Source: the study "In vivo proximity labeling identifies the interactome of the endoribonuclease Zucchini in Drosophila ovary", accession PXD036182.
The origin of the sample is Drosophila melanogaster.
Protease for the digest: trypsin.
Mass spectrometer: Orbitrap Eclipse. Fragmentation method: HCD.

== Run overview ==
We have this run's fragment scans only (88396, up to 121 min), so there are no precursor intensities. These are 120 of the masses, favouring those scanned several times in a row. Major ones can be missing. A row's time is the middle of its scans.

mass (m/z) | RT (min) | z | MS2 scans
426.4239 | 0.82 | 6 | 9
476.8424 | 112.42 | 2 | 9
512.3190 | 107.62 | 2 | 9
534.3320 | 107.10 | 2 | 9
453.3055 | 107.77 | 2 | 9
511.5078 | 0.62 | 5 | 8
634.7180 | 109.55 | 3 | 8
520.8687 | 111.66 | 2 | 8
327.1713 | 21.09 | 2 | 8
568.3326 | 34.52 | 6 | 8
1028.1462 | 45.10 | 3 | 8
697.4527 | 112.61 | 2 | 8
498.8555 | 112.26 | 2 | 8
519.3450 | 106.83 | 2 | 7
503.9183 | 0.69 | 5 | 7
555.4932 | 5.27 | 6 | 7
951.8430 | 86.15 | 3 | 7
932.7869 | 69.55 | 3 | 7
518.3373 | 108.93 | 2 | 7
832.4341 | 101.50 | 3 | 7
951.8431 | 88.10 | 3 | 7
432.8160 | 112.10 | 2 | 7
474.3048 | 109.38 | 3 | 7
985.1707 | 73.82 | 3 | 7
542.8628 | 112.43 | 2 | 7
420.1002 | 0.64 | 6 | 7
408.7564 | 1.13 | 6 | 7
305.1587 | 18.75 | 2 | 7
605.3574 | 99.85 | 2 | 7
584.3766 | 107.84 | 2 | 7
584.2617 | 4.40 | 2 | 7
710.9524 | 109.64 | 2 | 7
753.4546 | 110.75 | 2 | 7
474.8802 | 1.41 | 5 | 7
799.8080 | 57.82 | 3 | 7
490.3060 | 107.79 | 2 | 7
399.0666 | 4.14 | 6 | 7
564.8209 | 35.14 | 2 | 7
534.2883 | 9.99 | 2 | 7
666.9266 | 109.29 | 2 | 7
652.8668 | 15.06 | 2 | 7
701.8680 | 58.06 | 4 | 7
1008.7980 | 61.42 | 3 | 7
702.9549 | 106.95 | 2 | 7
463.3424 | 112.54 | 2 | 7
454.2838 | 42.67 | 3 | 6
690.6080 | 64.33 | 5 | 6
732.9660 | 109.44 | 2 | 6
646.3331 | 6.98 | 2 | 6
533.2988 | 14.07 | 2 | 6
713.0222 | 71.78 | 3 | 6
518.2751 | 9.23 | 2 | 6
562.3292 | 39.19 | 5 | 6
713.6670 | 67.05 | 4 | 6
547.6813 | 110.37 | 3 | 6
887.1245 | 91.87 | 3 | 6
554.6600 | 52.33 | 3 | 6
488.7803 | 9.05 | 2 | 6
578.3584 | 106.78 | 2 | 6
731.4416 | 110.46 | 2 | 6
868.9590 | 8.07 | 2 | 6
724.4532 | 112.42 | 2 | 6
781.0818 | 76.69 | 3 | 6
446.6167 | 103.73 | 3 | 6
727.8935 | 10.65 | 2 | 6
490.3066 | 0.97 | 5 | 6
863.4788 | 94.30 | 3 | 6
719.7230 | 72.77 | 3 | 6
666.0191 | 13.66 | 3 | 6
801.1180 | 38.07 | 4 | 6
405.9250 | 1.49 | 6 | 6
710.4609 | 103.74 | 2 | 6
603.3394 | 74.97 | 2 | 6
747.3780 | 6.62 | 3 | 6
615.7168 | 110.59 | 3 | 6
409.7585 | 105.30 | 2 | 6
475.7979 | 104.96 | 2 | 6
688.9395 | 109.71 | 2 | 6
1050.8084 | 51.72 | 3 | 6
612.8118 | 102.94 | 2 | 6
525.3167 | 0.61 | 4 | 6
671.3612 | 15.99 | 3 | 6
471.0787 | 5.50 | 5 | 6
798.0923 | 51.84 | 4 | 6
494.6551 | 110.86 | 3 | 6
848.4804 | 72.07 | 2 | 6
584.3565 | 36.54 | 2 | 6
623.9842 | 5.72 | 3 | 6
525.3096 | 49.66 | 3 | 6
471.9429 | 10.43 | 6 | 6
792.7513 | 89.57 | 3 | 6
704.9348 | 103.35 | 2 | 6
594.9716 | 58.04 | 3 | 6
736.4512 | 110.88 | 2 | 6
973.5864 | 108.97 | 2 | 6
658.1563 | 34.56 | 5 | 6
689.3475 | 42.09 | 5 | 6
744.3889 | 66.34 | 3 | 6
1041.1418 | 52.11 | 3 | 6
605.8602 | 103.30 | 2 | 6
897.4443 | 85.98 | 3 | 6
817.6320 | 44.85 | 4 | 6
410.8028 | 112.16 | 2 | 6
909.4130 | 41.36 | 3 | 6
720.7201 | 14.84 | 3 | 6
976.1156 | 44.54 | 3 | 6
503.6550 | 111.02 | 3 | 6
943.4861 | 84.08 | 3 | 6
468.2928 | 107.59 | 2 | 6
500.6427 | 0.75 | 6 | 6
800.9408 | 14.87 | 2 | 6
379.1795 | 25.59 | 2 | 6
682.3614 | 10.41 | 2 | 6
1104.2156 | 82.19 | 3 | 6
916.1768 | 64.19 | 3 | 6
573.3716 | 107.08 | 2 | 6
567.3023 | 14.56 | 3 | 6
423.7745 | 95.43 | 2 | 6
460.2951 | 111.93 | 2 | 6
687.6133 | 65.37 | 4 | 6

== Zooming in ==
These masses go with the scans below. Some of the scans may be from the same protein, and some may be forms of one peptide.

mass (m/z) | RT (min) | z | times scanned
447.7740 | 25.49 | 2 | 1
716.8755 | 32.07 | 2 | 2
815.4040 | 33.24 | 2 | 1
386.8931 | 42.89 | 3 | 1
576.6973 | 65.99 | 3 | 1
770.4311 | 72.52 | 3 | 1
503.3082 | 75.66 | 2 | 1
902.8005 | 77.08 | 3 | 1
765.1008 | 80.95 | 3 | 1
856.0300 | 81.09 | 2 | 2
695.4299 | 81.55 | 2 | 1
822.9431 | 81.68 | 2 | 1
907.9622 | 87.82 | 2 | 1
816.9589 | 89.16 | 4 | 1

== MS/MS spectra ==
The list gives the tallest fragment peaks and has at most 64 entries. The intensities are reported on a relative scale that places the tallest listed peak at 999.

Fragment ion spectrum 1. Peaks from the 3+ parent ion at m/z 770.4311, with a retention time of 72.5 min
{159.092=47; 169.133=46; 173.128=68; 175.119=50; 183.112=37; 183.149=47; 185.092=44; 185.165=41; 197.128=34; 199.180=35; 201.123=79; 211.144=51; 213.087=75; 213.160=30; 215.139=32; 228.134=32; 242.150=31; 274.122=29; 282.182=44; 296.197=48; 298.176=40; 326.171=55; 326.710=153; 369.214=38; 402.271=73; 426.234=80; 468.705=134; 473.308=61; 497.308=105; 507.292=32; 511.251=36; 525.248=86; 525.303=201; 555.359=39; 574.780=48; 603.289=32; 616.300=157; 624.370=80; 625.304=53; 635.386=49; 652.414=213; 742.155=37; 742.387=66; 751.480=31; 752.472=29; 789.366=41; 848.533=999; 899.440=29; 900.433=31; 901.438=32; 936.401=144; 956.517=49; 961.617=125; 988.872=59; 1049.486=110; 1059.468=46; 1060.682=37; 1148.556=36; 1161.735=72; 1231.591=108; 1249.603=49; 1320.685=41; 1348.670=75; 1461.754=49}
Peaks accounted for: {"175.119": "y_1 +R", "555.359": "y_5", "652.414": "y_6 +P", "326.710": "y_6^2+", "751.480": "y_7 +V", "848.533": "y_8 +P", "961.617": "y_9 +L", "1060.682": "y_10 +V", "1161.735": "y_11 +T", "603.289": "b_5", "789.366": "b_6 +W", "936.401": "b_7 +M[Oxidation]", "468.705": "b_7^2+", "1049.486": "b_8 +I", "525.248": "b_8^2+", "1148.556": "b_9 +V", "574.780": "b_9^2+", "1249.603": "b_10 +T", "625.304": "b_10^2+", "1348.670": "b_11 +V", "1461.754": "b_12 +L", "635.386": "y_6-NH3", "1231.591": "b_10-H2O", "616.300": "b_10-H2O^2+", "169.133": "int. PV-CO", "173.128": "int. VT-CO", "183.112": "int. VT-H2O", "183.149": "int. LP-CO", "185.092": "int. PD-CO", "185.165": "int. IV-CO", "197.128": "int. PV", "201.123": "int. VT", "211.144": "int. LP", "213.087": "int. PD", "213.160": "int. IV", "282.182": "int. PLA", "159.092": "W immonium"}
Match: YARPDWM[Oxidation]IVTVLPVPPLAVR (0.99)
Source protein: DNA-directed RNA polymerase II subunit RPB1 (Polr2A, P04052)

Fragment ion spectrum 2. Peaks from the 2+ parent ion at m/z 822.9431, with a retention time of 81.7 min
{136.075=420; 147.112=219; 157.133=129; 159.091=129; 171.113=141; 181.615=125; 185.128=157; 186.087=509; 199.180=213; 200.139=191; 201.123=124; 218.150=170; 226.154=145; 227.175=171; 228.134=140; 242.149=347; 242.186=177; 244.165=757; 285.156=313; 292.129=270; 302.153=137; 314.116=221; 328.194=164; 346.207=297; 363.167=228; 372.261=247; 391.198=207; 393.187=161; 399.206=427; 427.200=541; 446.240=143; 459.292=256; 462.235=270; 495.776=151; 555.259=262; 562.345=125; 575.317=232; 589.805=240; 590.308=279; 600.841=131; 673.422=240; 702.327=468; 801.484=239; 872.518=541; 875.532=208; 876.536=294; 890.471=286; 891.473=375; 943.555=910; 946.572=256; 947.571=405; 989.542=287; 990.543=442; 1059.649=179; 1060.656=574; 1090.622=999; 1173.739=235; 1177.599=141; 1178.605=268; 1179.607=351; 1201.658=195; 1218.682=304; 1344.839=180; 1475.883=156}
Peaks accounted for: {"147.112": "y_1 +K", "218.150": "y_2 +A", "346.207": "y_4 +GA", "459.292": "y_5 +L", "673.422": "y_7 +TL", "801.484": "y_8 +Q", "872.518": "y_9 +A", "943.555": "y_10 +A", "1090.622": "y_11 +F", "1218.682": "y_12 +Q", "314.116": "b_3 +[Gln->pyro-Glu]-QMA", "427.200": "b_4 +L", "555.259": "b_5 +Q", "702.327": "b_6 +F", "200.139": "y_2-H2O", "201.123": "y_2-NH3", "328.194": "y_4-H2O", "1201.658": "y_12-NH3", "600.841": "y_12-H2O^2+", "399.206": "a_4", "242.149": "int. LGA"}
Match: [Gln->pyro-Glu]-QMALQFAAQTLLGAAK (0.99)
Source protein: Pyrroline-5-carboxylate reductase (P5cr, Q6NP47)
Further peaks fit a co-eluting peptide: ANVAKATYAVMGLLIAYQVLKPK [z=3] - b_2 186.087, y_2 244.165, b_3 285.156, y_3 372.261, y_7 875.532, b_9 890.471, y_8 946.572, b_10 989.542, y_9 1059.649, b_12 1177.599

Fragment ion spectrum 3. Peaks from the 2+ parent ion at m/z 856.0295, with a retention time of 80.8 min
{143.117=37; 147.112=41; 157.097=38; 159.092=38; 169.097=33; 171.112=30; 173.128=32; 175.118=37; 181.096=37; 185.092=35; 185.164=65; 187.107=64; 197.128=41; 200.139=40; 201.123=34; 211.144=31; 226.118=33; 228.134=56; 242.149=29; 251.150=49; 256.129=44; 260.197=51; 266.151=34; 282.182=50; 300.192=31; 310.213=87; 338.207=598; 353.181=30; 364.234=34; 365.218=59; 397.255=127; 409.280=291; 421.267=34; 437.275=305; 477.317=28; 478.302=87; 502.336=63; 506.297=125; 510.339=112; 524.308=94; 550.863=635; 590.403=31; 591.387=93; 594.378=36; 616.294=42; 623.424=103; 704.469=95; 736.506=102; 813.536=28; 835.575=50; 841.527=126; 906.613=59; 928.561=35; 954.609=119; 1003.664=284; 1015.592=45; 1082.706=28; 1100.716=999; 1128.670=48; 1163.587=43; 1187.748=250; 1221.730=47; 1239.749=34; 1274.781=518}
Peaks accounted for: {"147.112": "y_1 +K", "260.197": "y_2 +L", "397.255": "y_3 +H", "510.339": "y_4 +L", "623.424": "y_5 +I", "736.506": "y_6 +L", "835.575": "y_7 +V", "906.613": "y_8 +A", "1003.664": "y_9 +P", "502.336": "y_9^2+", "1100.716": "y_10 +P", "550.863": "y_10^2+", "1187.748": "y_11 +S", "594.378": "y_11^2+", "1274.781": "y_12 +S", "338.207": "b_3 +[Gln->pyro-Glu]-QLL", "437.275": "b_4 +V", "524.308": "b_5 +S", "506.297": "b_5-H2O", "197.128": "a_2", "310.213": "a_3", "409.280": "a_4", "143.117": "int. AV-CO", "157.097": "int. SP-CO", "169.097": "int. PA", "171.112": "int. AV", "185.092": "int. SP", "187.107": "int. VS", "251.150": "int. LH", "266.151": "int. PPA", "282.182": "int. LVS-H2O", "300.192": "int. LVS", "353.181": "int. SPPA", "364.234": "int. ILH", "365.218": "int. PPAV", "477.317": "int. LILH", "478.302": "int. PPAVL", "591.387": "int. PPAVLI"}
Match: [Gln->pyro-Glu]-QLLVSSPPAVLILHLK (0.99)
Source protein: Ubiquitin carboxyl-terminal hydrolase 16/45 (Usp16-45, Q9W4C3)

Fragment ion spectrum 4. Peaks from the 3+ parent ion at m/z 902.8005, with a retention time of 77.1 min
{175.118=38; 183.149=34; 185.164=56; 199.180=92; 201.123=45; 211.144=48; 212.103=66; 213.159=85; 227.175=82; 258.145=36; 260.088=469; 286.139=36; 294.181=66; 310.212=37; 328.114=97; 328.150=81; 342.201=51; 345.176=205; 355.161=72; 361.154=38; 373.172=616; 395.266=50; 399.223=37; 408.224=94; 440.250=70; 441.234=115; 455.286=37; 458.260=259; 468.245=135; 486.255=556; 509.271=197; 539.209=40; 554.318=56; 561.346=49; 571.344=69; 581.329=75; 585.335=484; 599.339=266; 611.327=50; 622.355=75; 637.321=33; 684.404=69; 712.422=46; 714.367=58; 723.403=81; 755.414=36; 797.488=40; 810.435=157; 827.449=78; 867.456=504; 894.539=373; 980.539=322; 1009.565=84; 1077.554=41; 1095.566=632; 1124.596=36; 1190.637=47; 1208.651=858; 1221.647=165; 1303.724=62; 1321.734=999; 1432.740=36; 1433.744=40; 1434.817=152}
Peaks accounted for: {"175.118": "y_1 +R", "585.335": "y_5", "684.404": "y_6 +V", "797.488": "y_7 +L", "894.539": "y_8 +P", "1009.565": "y_9 +D", "1124.596": "y_10 +D", "1221.647": "y_11 +P", "611.327": "y_11^2+", "1432.740": "y_13 +PN", "213.159": "b_2 +VL", "395.266": "b_4-H2O", "755.414": "b_7-H2O", "185.164": "a_2", "1433.744": "y_13 isotope"}
Match: VLLSIC[Carbamidomethyl]SLLC[Carbamidomethyl]DPNPDDPLVPEIAR (0.90)
Source protein: Ubiquitin-conjugating enzyme E2-17 kDa (eff, P25867)

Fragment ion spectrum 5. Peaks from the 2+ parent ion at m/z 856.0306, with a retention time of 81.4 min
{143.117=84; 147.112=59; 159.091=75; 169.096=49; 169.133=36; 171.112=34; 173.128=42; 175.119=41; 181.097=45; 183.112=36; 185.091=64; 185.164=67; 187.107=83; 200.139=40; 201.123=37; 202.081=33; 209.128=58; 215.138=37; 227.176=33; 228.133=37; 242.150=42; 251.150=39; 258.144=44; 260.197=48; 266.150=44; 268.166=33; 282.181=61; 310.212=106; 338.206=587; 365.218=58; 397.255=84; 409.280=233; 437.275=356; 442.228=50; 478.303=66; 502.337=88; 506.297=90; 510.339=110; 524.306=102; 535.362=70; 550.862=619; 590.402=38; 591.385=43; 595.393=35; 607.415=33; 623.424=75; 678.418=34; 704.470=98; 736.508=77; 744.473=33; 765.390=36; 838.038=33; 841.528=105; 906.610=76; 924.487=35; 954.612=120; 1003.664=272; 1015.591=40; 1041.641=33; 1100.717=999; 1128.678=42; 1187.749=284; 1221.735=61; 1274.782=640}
The same precursor as scan 3. The peaks in common include scan 3's y_6, y_8, y_9, y_9^2+, y_10, y_10^2+, y_11 and y_12.
Peaks accounted for: {"147.112": "y_1 +K", "260.197": "y_2 +L", "397.255": "y_3 +H", "510.339": "y_4 +L", "623.424": "y_5 +I", "736.508": "y_6 +L", "906.610": "y_8 +AV", "1003.664": "y_9 +P", "502.337": "y_9^2+", "1100.717": "y_10 +P", "550.862": "y_10^2+", "1187.749": "y_11 +S", "1274.782": "y_12 +S", "338.206": "b_3 +[Gln->pyro-Glu]-QLL", "437.275": "b_4 +V", "524.306": "b_5 +S", "678.418": "y_13-H2O^2+", "506.297": "b_5-H2O", "310.212": "a_3", "409.280": "a_4", "143.117": "int. AV-CO", "169.096": "int. PA", "171.112": "int. AV", "185.091": "int. SP", "187.107": "int. VS", "227.176": "int. LL", "251.150": "int. LH", "266.150": "int. PPA", "268.166": "int. PAV", "365.218": "int. PPAV", "478.303": "int. PPAVL", "591.385": "int. PPAVLI", "607.415": "int. PAVLIL"}
Match: [Gln->pyro-Glu]-QLLVSSPPAVLILHLK (0.99)
Source protein: Ubiquitin carboxyl-terminal hydrolase 16/45 (Usp16-45, Q9W4C3)

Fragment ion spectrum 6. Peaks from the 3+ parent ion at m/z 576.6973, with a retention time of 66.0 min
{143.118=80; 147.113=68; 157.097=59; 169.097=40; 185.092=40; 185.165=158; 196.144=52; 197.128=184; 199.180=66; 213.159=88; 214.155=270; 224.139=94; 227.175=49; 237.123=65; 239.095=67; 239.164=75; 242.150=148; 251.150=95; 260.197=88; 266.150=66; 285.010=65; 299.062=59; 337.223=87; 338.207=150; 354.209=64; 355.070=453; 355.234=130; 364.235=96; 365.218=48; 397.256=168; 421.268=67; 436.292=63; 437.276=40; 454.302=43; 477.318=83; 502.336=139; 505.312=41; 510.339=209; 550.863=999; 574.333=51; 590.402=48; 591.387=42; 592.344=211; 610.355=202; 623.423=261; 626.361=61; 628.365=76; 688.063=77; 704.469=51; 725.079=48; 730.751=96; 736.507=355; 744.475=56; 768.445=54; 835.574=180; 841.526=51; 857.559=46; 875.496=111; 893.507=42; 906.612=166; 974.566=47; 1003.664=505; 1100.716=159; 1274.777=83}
Compared with scan 5, this peptide measures about 17.02 Da heavier. Recurring here: that scan's y_5, y_6, y_8, y_9, y_9^2+, y_10, y_10^2+ and y_12. Shifted by that mass: scan 5's b_3 to 355.234, b_4 to 454.302.
Peaks accounted for: {"147.113": "y_1 +K", "260.197": "y_2 +L", "397.256": "y_3 +H", "510.339": "y_4 +L", "623.423": "y_5 +I", "736.507": "y_6 +L", "835.574": "y_7 +V", "906.612": "y_8 +A", "1003.664": "y_9 +P", "502.336": "y_9^2+", "1100.716": "y_10 +P", "550.863": "y_10^2+", "1274.777": "y_12 +SS", "242.150": "b_2 +QL", "355.234": "b_3 +L", "454.302": "b_4 +V", "628.365": "b_6 +SS", "893.507": "b_9 +PPA", "224.139": "b_2-H2O", "337.223": "b_3-H2O", "338.207": "b_3-NH3", "436.292": "b_4-H2O", "437.276": "b_4-NH3", "610.355": "b_6-H2O", "875.496": "b_9-H2O", "974.566": "b_10-H2O", "214.155": "a_2", "157.097": "int. SP-CO", "169.097": "int. PA", "185.092": "int. SP", "185.165": "int. LV-CO", "199.180": "int. LL-CO", "213.159": "int. LV", "227.175": "int. LL", "251.150": "int. LH", "266.150": "int. PPA", "364.235": "int. ILH", "365.218": "int. PPAV", "477.318": "int. LILH", "591.387": "int. PPAVLI"}
Match: QLLVSSPPAVLILHLK (0.99)
Source protein: Ubiquitin carboxyl-terminal hydrolase 16/45 (Usp16-45, Q9W4C3)

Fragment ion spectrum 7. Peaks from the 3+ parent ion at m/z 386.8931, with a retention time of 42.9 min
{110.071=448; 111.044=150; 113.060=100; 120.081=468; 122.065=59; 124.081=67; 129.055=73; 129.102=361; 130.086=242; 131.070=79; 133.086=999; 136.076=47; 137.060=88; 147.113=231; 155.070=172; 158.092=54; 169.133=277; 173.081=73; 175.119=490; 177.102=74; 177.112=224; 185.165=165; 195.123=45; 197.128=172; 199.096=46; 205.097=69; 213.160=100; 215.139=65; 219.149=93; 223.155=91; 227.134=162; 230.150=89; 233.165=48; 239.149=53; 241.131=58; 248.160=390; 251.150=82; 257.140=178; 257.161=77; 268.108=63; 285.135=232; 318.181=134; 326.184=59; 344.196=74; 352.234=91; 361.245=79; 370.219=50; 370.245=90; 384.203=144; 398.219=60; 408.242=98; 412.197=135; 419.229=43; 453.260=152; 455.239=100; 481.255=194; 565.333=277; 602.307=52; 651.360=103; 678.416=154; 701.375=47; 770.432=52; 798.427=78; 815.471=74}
Peaks accounted for: {"147.113": "y_1 +K", "248.160": "y_2 +T", "361.245": "y_3 +I", "565.333": "y_5 +GF", "678.416": "y_6 +I", "815.471": "y_7 +H", "408.242": "y_7^2+", "197.128": "b_2 +PV", "344.196": "b_3 +F", "481.255": "b_4 +H", "241.131": "b_4^2+", "651.360": "b_6 +IG", "326.184": "b_6^2+", "798.427": "b_7 +F", "129.102": "y_1-H2O", "130.086": "y_1-NH3", "230.150": "y_2-H2O", "169.133": "a_2", "453.260": "a_4", "770.432": "a_7", "318.181": "int. IGF", "384.203": "int. VFH", "398.219": "int. FHI", "419.229": "int. GFIT", "455.239": "int. FHIG", "110.071": "H immonium", "120.081": "F immonium"}
Match: PVFHIGFITK (0.99)
Source protein: DNA-directed RNA polymerase II subunit RPB1 (Polr2A, P04052)

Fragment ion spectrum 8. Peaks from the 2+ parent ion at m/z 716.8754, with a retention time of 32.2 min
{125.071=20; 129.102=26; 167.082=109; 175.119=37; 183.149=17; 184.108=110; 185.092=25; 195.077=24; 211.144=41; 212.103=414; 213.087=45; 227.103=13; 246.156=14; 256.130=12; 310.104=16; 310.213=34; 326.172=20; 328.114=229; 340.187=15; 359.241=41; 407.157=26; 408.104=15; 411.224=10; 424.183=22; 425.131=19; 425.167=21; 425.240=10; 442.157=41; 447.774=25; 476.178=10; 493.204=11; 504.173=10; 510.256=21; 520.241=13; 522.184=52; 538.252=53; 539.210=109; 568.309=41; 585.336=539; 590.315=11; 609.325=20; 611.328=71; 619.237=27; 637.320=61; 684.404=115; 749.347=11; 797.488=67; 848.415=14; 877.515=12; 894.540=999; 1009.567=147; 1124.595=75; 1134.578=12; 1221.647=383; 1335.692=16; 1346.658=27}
Relative to scan 4, the neutral mass is about 1273.64 Da lighter. Shared peaks include that scan's y_5, y_6, y_7, y_8, y_9, y_10, y_11 and y_11^2+.
Peaks accounted for: {"175.119": "y_1 +R", "246.156": "y_2 +A", "359.241": "y_3 +I", "585.336": "y_5 +PE", "684.404": "y_6 +V", "797.488": "y_7 +L", "894.540": "y_8 +P", "447.774": "y_8^2+", "1009.567": "y_9 +D", "1124.595": "y_10 +D", "1221.647": "y_11 +P", "611.328": "y_11^2+", "1335.692": "y_12 +N", "212.103": "b_2 +PN", "424.183": "b_4 +PD", "539.210": "b_5 +D", "749.347": "b_7 +PL", "848.415": "b_8 +V", "568.309": "y_5-NH3", "877.515": "y_8-NH3", "195.077": "b_2-NH3", "407.157": "b_4-NH3", "522.184": "b_5-NH3", "619.237": "b_6-NH3", "184.108": "a_2", "183.149": "int. PL-CO", "185.092": "int. PD-CO", "211.144": "int. PL", "213.087": "int. PD", "227.103": "int. PE", "310.213": "int. PLV", "326.172": "int. DPL", "328.114": "int. PDD", "340.187": "int. PEI", "411.224": "int. PEIA", "425.167": "int. PDDP", "425.240": "int. DPLV", "442.157": "int. NPDD", "538.252": "int. PDDPL", "637.320": "int. PDDPLV"}
Match: PNPDDPLVPEIAR (0.99)
Source protein: Ubiquitin-conjugating enzyme E2-17 kDa (eff, P25867)

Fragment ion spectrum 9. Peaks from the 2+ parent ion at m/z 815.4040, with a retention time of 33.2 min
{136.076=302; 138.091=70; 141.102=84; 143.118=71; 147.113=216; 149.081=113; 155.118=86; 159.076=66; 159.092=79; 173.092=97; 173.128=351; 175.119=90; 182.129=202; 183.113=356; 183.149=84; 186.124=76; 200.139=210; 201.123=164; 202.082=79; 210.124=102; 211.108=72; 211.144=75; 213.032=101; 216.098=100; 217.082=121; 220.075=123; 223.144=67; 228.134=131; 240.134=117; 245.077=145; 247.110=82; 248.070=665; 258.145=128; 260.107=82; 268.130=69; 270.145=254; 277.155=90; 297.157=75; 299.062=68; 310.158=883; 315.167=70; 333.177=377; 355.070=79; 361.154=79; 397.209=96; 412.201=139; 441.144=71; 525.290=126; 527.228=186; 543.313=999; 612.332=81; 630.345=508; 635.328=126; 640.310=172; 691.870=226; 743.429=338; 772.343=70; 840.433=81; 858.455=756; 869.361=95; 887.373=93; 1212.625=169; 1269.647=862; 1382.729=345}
Peaks accounted for: {"147.113": "y_1 +K", "333.177": "y_3 +GE", "543.313": "y_5 +PL", "630.345": "y_6 +S", "743.429": "y_7 +L", "858.455": "y_8 +D", "1212.625": "y_9 +K[Biotin]", "1269.647": "y_10 +G", "635.328": "y_10^2+", "1382.729": "y_11 +L", "691.870": "y_11^2+", "248.070": "b_2 +SC[Carbamidomethyl]", "361.154": "b_3 +L", "772.343": "b_5 +GK[Biotin]", "887.373": "b_6 +D", "258.145": "y_2-H2O", "315.167": "y_3-H2O", "612.332": "y_6-H2O", "869.361": "b_6-H2O", "640.310": "b_10-H2O^2+", "220.075": "a_2", "173.128": "int. LS-CO", "183.113": "int. LS-H2O", "183.149": "int. PL-CO", "201.123": "int. LS", "211.144": "int. PL", "397.209": "int. PLGE", "412.201": "int. GK[Biotin]", "527.228": "int. GK[Biotin]D"}
Match: SC[Carbamidomethyl]LGK[Biotin]DLSPLGEK (0.90)
Source protein: Aldehyde dehydrogenase type III, isoform Q (Aldh-III, A0A0C4DHC8)

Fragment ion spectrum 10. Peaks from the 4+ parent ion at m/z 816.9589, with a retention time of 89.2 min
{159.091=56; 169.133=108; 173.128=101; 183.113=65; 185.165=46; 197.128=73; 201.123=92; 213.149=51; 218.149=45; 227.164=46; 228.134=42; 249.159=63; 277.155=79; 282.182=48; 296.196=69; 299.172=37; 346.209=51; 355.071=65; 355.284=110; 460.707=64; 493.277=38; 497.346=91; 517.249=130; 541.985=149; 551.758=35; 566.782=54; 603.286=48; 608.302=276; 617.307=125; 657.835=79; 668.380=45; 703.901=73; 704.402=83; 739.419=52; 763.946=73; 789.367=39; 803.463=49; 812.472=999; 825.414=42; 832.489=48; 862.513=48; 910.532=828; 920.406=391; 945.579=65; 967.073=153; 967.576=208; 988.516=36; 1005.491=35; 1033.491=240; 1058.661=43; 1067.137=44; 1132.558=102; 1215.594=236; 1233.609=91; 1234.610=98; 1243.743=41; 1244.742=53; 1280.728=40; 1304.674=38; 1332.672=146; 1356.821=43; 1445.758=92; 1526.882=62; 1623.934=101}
Peaks accounted for: {"218.149": "y_2 +AK", "346.209": "y_4 +GA", "493.277": "y_5 +F", "1526.882": "y_15", "763.946": "y_15^2+", "1623.934": "y_16 +P", "812.472": "y_16^2+", "541.985": "y_16^3+", "910.532": "y_18^2+ +PV", "967.073": "y_19^2+ +L", "1067.137": "y_21^2+ +TV", "603.286": "b_5", "789.367": "b_6 +W", "920.406": "b_7 +M", "460.707": "b_7^2+", "1033.491": "b_8 +I", "517.249": "b_8^2+", "1132.558": "b_9 +V", "566.782": "b_9^2+", "1233.609": "b_10 +T", "617.307": "b_10^2+", "1332.672": "b_11 +V", "1445.758": "b_12 +L", "201.123": "y_2-NH3", "1215.594": "b_10-H2O", "608.302": "b_10-H2O^2+", "657.835": "b_11-H2O^2+", "1005.491": "a_8", "1304.674": "a_11", "169.133": "int. PV-CO", "197.128": "int. PV", "282.182": "int. PLA", "159.091": "W immonium", "967.576": "y_19^2+ isotope", "1234.610": "b_10 isotope"}
Match: YARPDWMIVTVLPVPPLAVRPAVVMFGAAK (0.90)
Source protein: DNA-directed RNA polymerase II subunit RPB1 (Polr2A, P04052)

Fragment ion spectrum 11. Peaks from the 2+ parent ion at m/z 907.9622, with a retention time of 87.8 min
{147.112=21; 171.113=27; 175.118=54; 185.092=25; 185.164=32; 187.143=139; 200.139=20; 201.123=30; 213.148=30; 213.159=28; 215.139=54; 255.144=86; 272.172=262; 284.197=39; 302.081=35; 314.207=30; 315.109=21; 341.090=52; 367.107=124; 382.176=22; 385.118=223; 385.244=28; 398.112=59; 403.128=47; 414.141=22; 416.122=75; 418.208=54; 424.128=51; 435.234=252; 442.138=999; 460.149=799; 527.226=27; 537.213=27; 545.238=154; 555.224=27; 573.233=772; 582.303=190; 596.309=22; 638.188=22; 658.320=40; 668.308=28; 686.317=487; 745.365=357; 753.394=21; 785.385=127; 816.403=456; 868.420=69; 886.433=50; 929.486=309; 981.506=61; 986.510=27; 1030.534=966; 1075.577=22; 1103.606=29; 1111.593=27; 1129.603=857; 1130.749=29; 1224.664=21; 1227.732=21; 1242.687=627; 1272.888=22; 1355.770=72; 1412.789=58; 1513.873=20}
Peaks accounted for: {"175.118": "y_1 +R", "272.172": "y_2 +P", "435.234": "y_3 +Y", "582.303": "y_4 +F", "745.365": "y_5 +Y", "816.403": "y_6 +A", "929.486": "y_7 +L", "1030.534": "y_8 +T", "1129.603": "y_9 +V", "1242.687": "y_10 +L", "1355.770": "y_11 +L", "1412.789": "y_12 +G", "302.081": "b_3 +C[Pyro-carbamidomethyl]GT", "403.128": "b_4 +T", "460.149": "b_5 +G", "573.233": "b_6 +L", "686.317": "b_7 +L", "785.385": "b_8 +V", "886.433": "b_9 +T", "255.144": "y_2-NH3", "418.208": "y_3-NH3", "1111.593": "y_9-H2O", "385.118": "b_4-H2O", "442.138": "b_5-H2O", "555.224": "b_6-H2O", "668.308": "b_7-H2O", "868.420": "b_9-H2O", "981.506": "b_10-H2O", "545.238": "a_6", "658.320": "a_7", "171.113": "int. GL", "185.164": "int. LV-CO", "187.143": "int. TL-CO", "201.123": "int. VT", "213.159": "int. LV", "215.139": "int. TL", "284.197": "int. GLL", "314.207": "int. LVT", "382.176": "int. AYF", "385.244": "int. TGLL"}
Match: C[Pyro-carbamidomethyl]GTTGLLVTLAYFYPR (0.70)
Source protein: CDP-diacylglycerol--inositol 3-phosphatidyltransferase (Pis, Q8SX37), if the peptide is right

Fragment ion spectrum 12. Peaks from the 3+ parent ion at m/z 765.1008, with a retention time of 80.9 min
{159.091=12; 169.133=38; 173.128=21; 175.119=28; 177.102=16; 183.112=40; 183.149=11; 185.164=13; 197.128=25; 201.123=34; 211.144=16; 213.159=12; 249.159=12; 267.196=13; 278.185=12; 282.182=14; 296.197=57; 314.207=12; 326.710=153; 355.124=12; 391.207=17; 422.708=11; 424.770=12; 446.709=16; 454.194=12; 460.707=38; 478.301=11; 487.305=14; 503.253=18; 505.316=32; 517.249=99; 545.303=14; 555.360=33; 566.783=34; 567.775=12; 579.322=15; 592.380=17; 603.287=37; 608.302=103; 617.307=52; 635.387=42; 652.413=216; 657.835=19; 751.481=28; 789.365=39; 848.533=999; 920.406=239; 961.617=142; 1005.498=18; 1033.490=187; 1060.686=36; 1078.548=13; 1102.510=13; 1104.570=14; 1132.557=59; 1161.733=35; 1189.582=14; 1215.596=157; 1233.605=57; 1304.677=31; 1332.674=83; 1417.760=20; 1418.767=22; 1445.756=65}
Against scan 1, this peptide measures about 15.99 Da lighter. Recurring here: scan 1's y_5, y_6, y_6^2+, y_7, y_8, y_9, y_10 and y_11. Shifted by that mass, divided by the ion's charge: scan 1's b_7 to 920.406, b_7^2+ to 460.707, b_8 to 1033.490, b_8^2+ to 517.249, b_9 to 1132.557.
Peaks accounted for: {"175.119": "y_1 +R", "555.360": "y_5", "278.185": "y_5^2+", "652.413": "y_6 +P", "326.710": "y_6^2+", "751.481": "y_7 +V", "848.533": "y_8 +P", "424.770": "y_8^2+", "961.617": "y_9 +L", "1060.686": "y_10 +V", "1161.733": "y_11 +T", "391.207": "b_3 +YAR", "603.287": "b_5 +PD", "789.365": "b_6 +W", "920.406": "b_7 +M", "460.707": "b_7^2+", "1033.490": "b_8 +I", "517.249": "b_8^2+", "1132.557": "b_9 +V", "566.783": "b_9^2+", "1233.605": "b_10 +T", "617.307": "b_10^2+", "1332.674": "b_11 +V", "1445.756": "b_12 +L", "635.387": "y_6-NH3", "1215.596": "b_10-H2O", "608.302": "b_10-H2O^2+", "657.835": "b_11-H2O^2+", "1005.498": "a_8", "1104.570": "a_9", "1304.677": "a_11", "1417.760": "a_12", "169.133": "int. PV-CO", "173.128": "int. VT-CO", "183.112": "int. VT-H2O", "183.149": "int. LP-CO", "185.164": "int. IV-CO", "197.128": "int. PV", "201.123": "int. VT", "211.144": "int. LP", "213.159": "int. IV", "282.182": "int. PLA", "296.197": "int. IVT-H2O", "314.207": "int. IVT", "478.301": "int. PPLAV", "159.091": "W immonium", "1418.767": "a_12 isotope"}
Match: YARPDWMIVTVLPVPPLAVR (0.99)
Source protein: DNA-directed RNA polymerase II subunit RPB1 (Polr2A, P04052)

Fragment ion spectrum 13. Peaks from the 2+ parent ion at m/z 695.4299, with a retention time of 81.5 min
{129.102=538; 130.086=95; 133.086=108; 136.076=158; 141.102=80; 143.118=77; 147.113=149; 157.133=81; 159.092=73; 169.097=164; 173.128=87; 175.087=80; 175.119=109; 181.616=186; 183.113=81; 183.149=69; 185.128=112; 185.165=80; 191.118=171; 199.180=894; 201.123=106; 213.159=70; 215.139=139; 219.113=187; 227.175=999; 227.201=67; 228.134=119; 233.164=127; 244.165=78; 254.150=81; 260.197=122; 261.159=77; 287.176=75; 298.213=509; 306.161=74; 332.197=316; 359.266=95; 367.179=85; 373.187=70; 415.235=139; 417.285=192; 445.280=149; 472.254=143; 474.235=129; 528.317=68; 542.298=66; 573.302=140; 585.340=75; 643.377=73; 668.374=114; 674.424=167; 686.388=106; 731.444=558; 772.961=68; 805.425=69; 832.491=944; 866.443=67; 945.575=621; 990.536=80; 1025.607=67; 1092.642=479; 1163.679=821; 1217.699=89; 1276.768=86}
Peaks accounted for: {"147.113": "y_1 +K", "260.197": "y_2 +L", "359.266": "y_3 +V", "674.424": "y_6 +PFA", "731.444": "y_7 +G", "832.491": "y_8 +T", "945.575": "y_9 +L", "1092.642": "y_10 +F", "1163.679": "y_11 +A", "1276.768": "y_12 +L", "227.175": "b_2 +IL", "298.213": "b_3 +A", "445.280": "b_4 +F", "129.102": "y_1-H2O", "130.086": "y_1-NH3", "199.180": "a_2", "417.285": "a_4", "157.133": "int. LA-CO", "185.128": "int. LA", "185.165": "int. VL-CO", "191.118": "int. AF-CO", "213.159": "int. VL", "215.139": "int. LT", "219.113": "int. AF", "233.164": "int. FL-CO", "261.159": "int. FL", "332.197": "int. LAF", "373.187": "int. GPFA", "415.235": "int. PFAV", "528.317": "int. PFAVL"}
Match: ILAFLTGPFAVLK (0.99)
Source protein: CDP-diacylglycerol--inositol 3-phosphatidyltransferase (Pis, Q8SX37)

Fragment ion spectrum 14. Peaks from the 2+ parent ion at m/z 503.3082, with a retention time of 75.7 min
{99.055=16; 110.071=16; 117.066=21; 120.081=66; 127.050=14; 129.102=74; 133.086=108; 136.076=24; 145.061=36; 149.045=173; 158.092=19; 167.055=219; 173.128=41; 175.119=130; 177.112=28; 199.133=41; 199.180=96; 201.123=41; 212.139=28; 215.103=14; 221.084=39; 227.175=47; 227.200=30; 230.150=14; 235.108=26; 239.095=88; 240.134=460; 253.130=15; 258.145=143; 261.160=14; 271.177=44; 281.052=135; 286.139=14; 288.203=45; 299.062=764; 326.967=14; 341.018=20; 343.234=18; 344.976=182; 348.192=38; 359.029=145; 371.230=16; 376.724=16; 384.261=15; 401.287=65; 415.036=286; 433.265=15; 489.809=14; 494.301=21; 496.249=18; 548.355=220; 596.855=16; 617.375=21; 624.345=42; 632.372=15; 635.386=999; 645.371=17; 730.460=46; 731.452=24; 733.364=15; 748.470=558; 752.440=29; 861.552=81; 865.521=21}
Peaks accounted for: {"175.119": "y_1 +R", "288.203": "y_2 +L", "401.287": "y_3 +L", "548.355": "y_4 +F", "635.386": "y_5 +S", "748.470": "y_6 +L", "861.552": "y_7 +L", "145.061": "b_2 +GS", "258.145": "b_3 +L", "371.230": "b_4 +L", "158.092": "y_1-NH3", "271.177": "y_2-NH3", "384.261": "y_3-NH3", "617.375": "y_5-H2O", "730.460": "y_6-H2O", "127.050": "b_2-H2O", "240.134": "b_3-H2O", "117.066": "a_2", "230.150": "a_3", "343.234": "a_4", "494.301": "prec-H2O^2+", "173.128": "int. SL-CO", "199.180": "int. LL-CO", "201.123": "int. SL", "227.175": "int. LL", "235.108": "int. SF", "261.160": "int. FL", "348.192": "int. LSF", "120.081": "F immonium"}
Match: GSLLSFLLR (0.99)
Source protein: Aldehyde dehydrogenase type III, isoform Q (Aldh-III, A0A0C4DHC8)

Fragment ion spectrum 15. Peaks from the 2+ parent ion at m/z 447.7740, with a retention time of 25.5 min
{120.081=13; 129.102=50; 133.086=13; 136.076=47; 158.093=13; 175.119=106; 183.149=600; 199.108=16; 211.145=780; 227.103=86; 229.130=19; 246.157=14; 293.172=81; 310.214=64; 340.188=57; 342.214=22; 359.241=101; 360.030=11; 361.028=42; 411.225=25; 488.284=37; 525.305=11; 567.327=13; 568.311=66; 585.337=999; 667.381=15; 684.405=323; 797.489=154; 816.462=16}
Against scan 8, the neutral mass is about 538.20 Da lighter. The peaks in common include scan 8's y_1, y_2, y_3, y_5, y_6 and y_7. Shifted by that mass: that scan's b_7 to 211.145 (b_2 here), b_8 to 310.214 (b_3 here).
Peaks accounted for: {"175.119": "y_1 +R", "246.157": "y_2 +A", "359.241": "y_3 +I", "488.284": "y_4 +E", "585.337": "y_5 +P", "293.172": "y_5^2+", "684.405": "y_6 +V", "797.489": "y_7 +L", "211.145": "b_2 +PL", "310.214": "b_3 +V", "158.093": "y_1-NH3", "229.130": "y_2-NH3", "342.214": "y_3-NH3", "567.327": "y_5-H2O", "568.311": "y_5-NH3", "667.381": "y_6-NH3", "183.149": "a_2", "199.108": "int. PE-CO", "227.103": "int. PE", "340.188": "int. PEI", "411.225": "int. PEIA"}
Match: PLVPEIAR (0.99)
Source protein: Ubiquitin-conjugating enzyme E2-17 kDa (eff, P25867)

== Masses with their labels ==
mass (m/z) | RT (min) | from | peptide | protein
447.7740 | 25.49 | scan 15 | PLVPEIAR | eff
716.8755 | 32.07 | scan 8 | PNPDDPLVPEIAR | eff
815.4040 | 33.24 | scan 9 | SC[Carbamidomethyl]LGK[Biotin]DLSPLGEK | Aldh-III
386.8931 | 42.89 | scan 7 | PVFHIGFITK | Polr2A
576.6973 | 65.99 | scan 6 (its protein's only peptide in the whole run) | QLLVSSPPAVLILHLK | Usp16-45 (rests on one peptide)
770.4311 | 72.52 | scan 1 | YARPDWM[Oxidation]IVTVLPVPPLAVR | Polr2A
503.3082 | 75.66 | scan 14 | GSLLSFLLR | Aldh-III
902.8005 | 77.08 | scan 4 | VLLSIC[Carbamidomethyl]SLLC[Carbamidomethyl]DPNPDDPLVPEIAR | eff
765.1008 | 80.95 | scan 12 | YARPDWMIVTVLPVPPLAVR | Polr2A
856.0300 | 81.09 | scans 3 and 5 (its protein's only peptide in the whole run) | [Gln->pyro-Glu]-QLLVSSPPAVLILHLK | Usp16-45 (rests on one peptide)
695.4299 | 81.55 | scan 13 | ILAFLTGPFAVLK | Pis
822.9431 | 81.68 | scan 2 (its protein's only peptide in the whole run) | [Gln->pyro-Glu]-QMALQFAAQTLLGAAK | P5cr (rests on one peptide)
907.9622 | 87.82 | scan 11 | C[Pyro-carbamidomethyl]GTTGLLVTLAYFYPR (uncertain) | Pis, if the peptide is right
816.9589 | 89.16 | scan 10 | YARPDWMIVTVLPVPPLAVRPAVVMFGAAK | Polr2A

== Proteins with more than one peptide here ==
- Scans 1, 7, 10 and 12: 3 peptides of DNA-directed RNA polymerase II subunit RPB1 (Polr2A, P04052). These scans cover residues 89-98 and 234-263 of its 1887 residues.
- Scans 4, 8 and 15: 3 peptides of Ubiquitin-conjugating enzyme E2-17 kDa (eff, P25867). These scans cover residues 102-125 of its 147 residues.
- Scans 9 and 14: 2 peptides of Aldehyde dehydrogenase type III, isoform Q (Aldh-III, A0A0C4DHC8). These scans cover residues 493-505 and 519-527 of its 564 residues.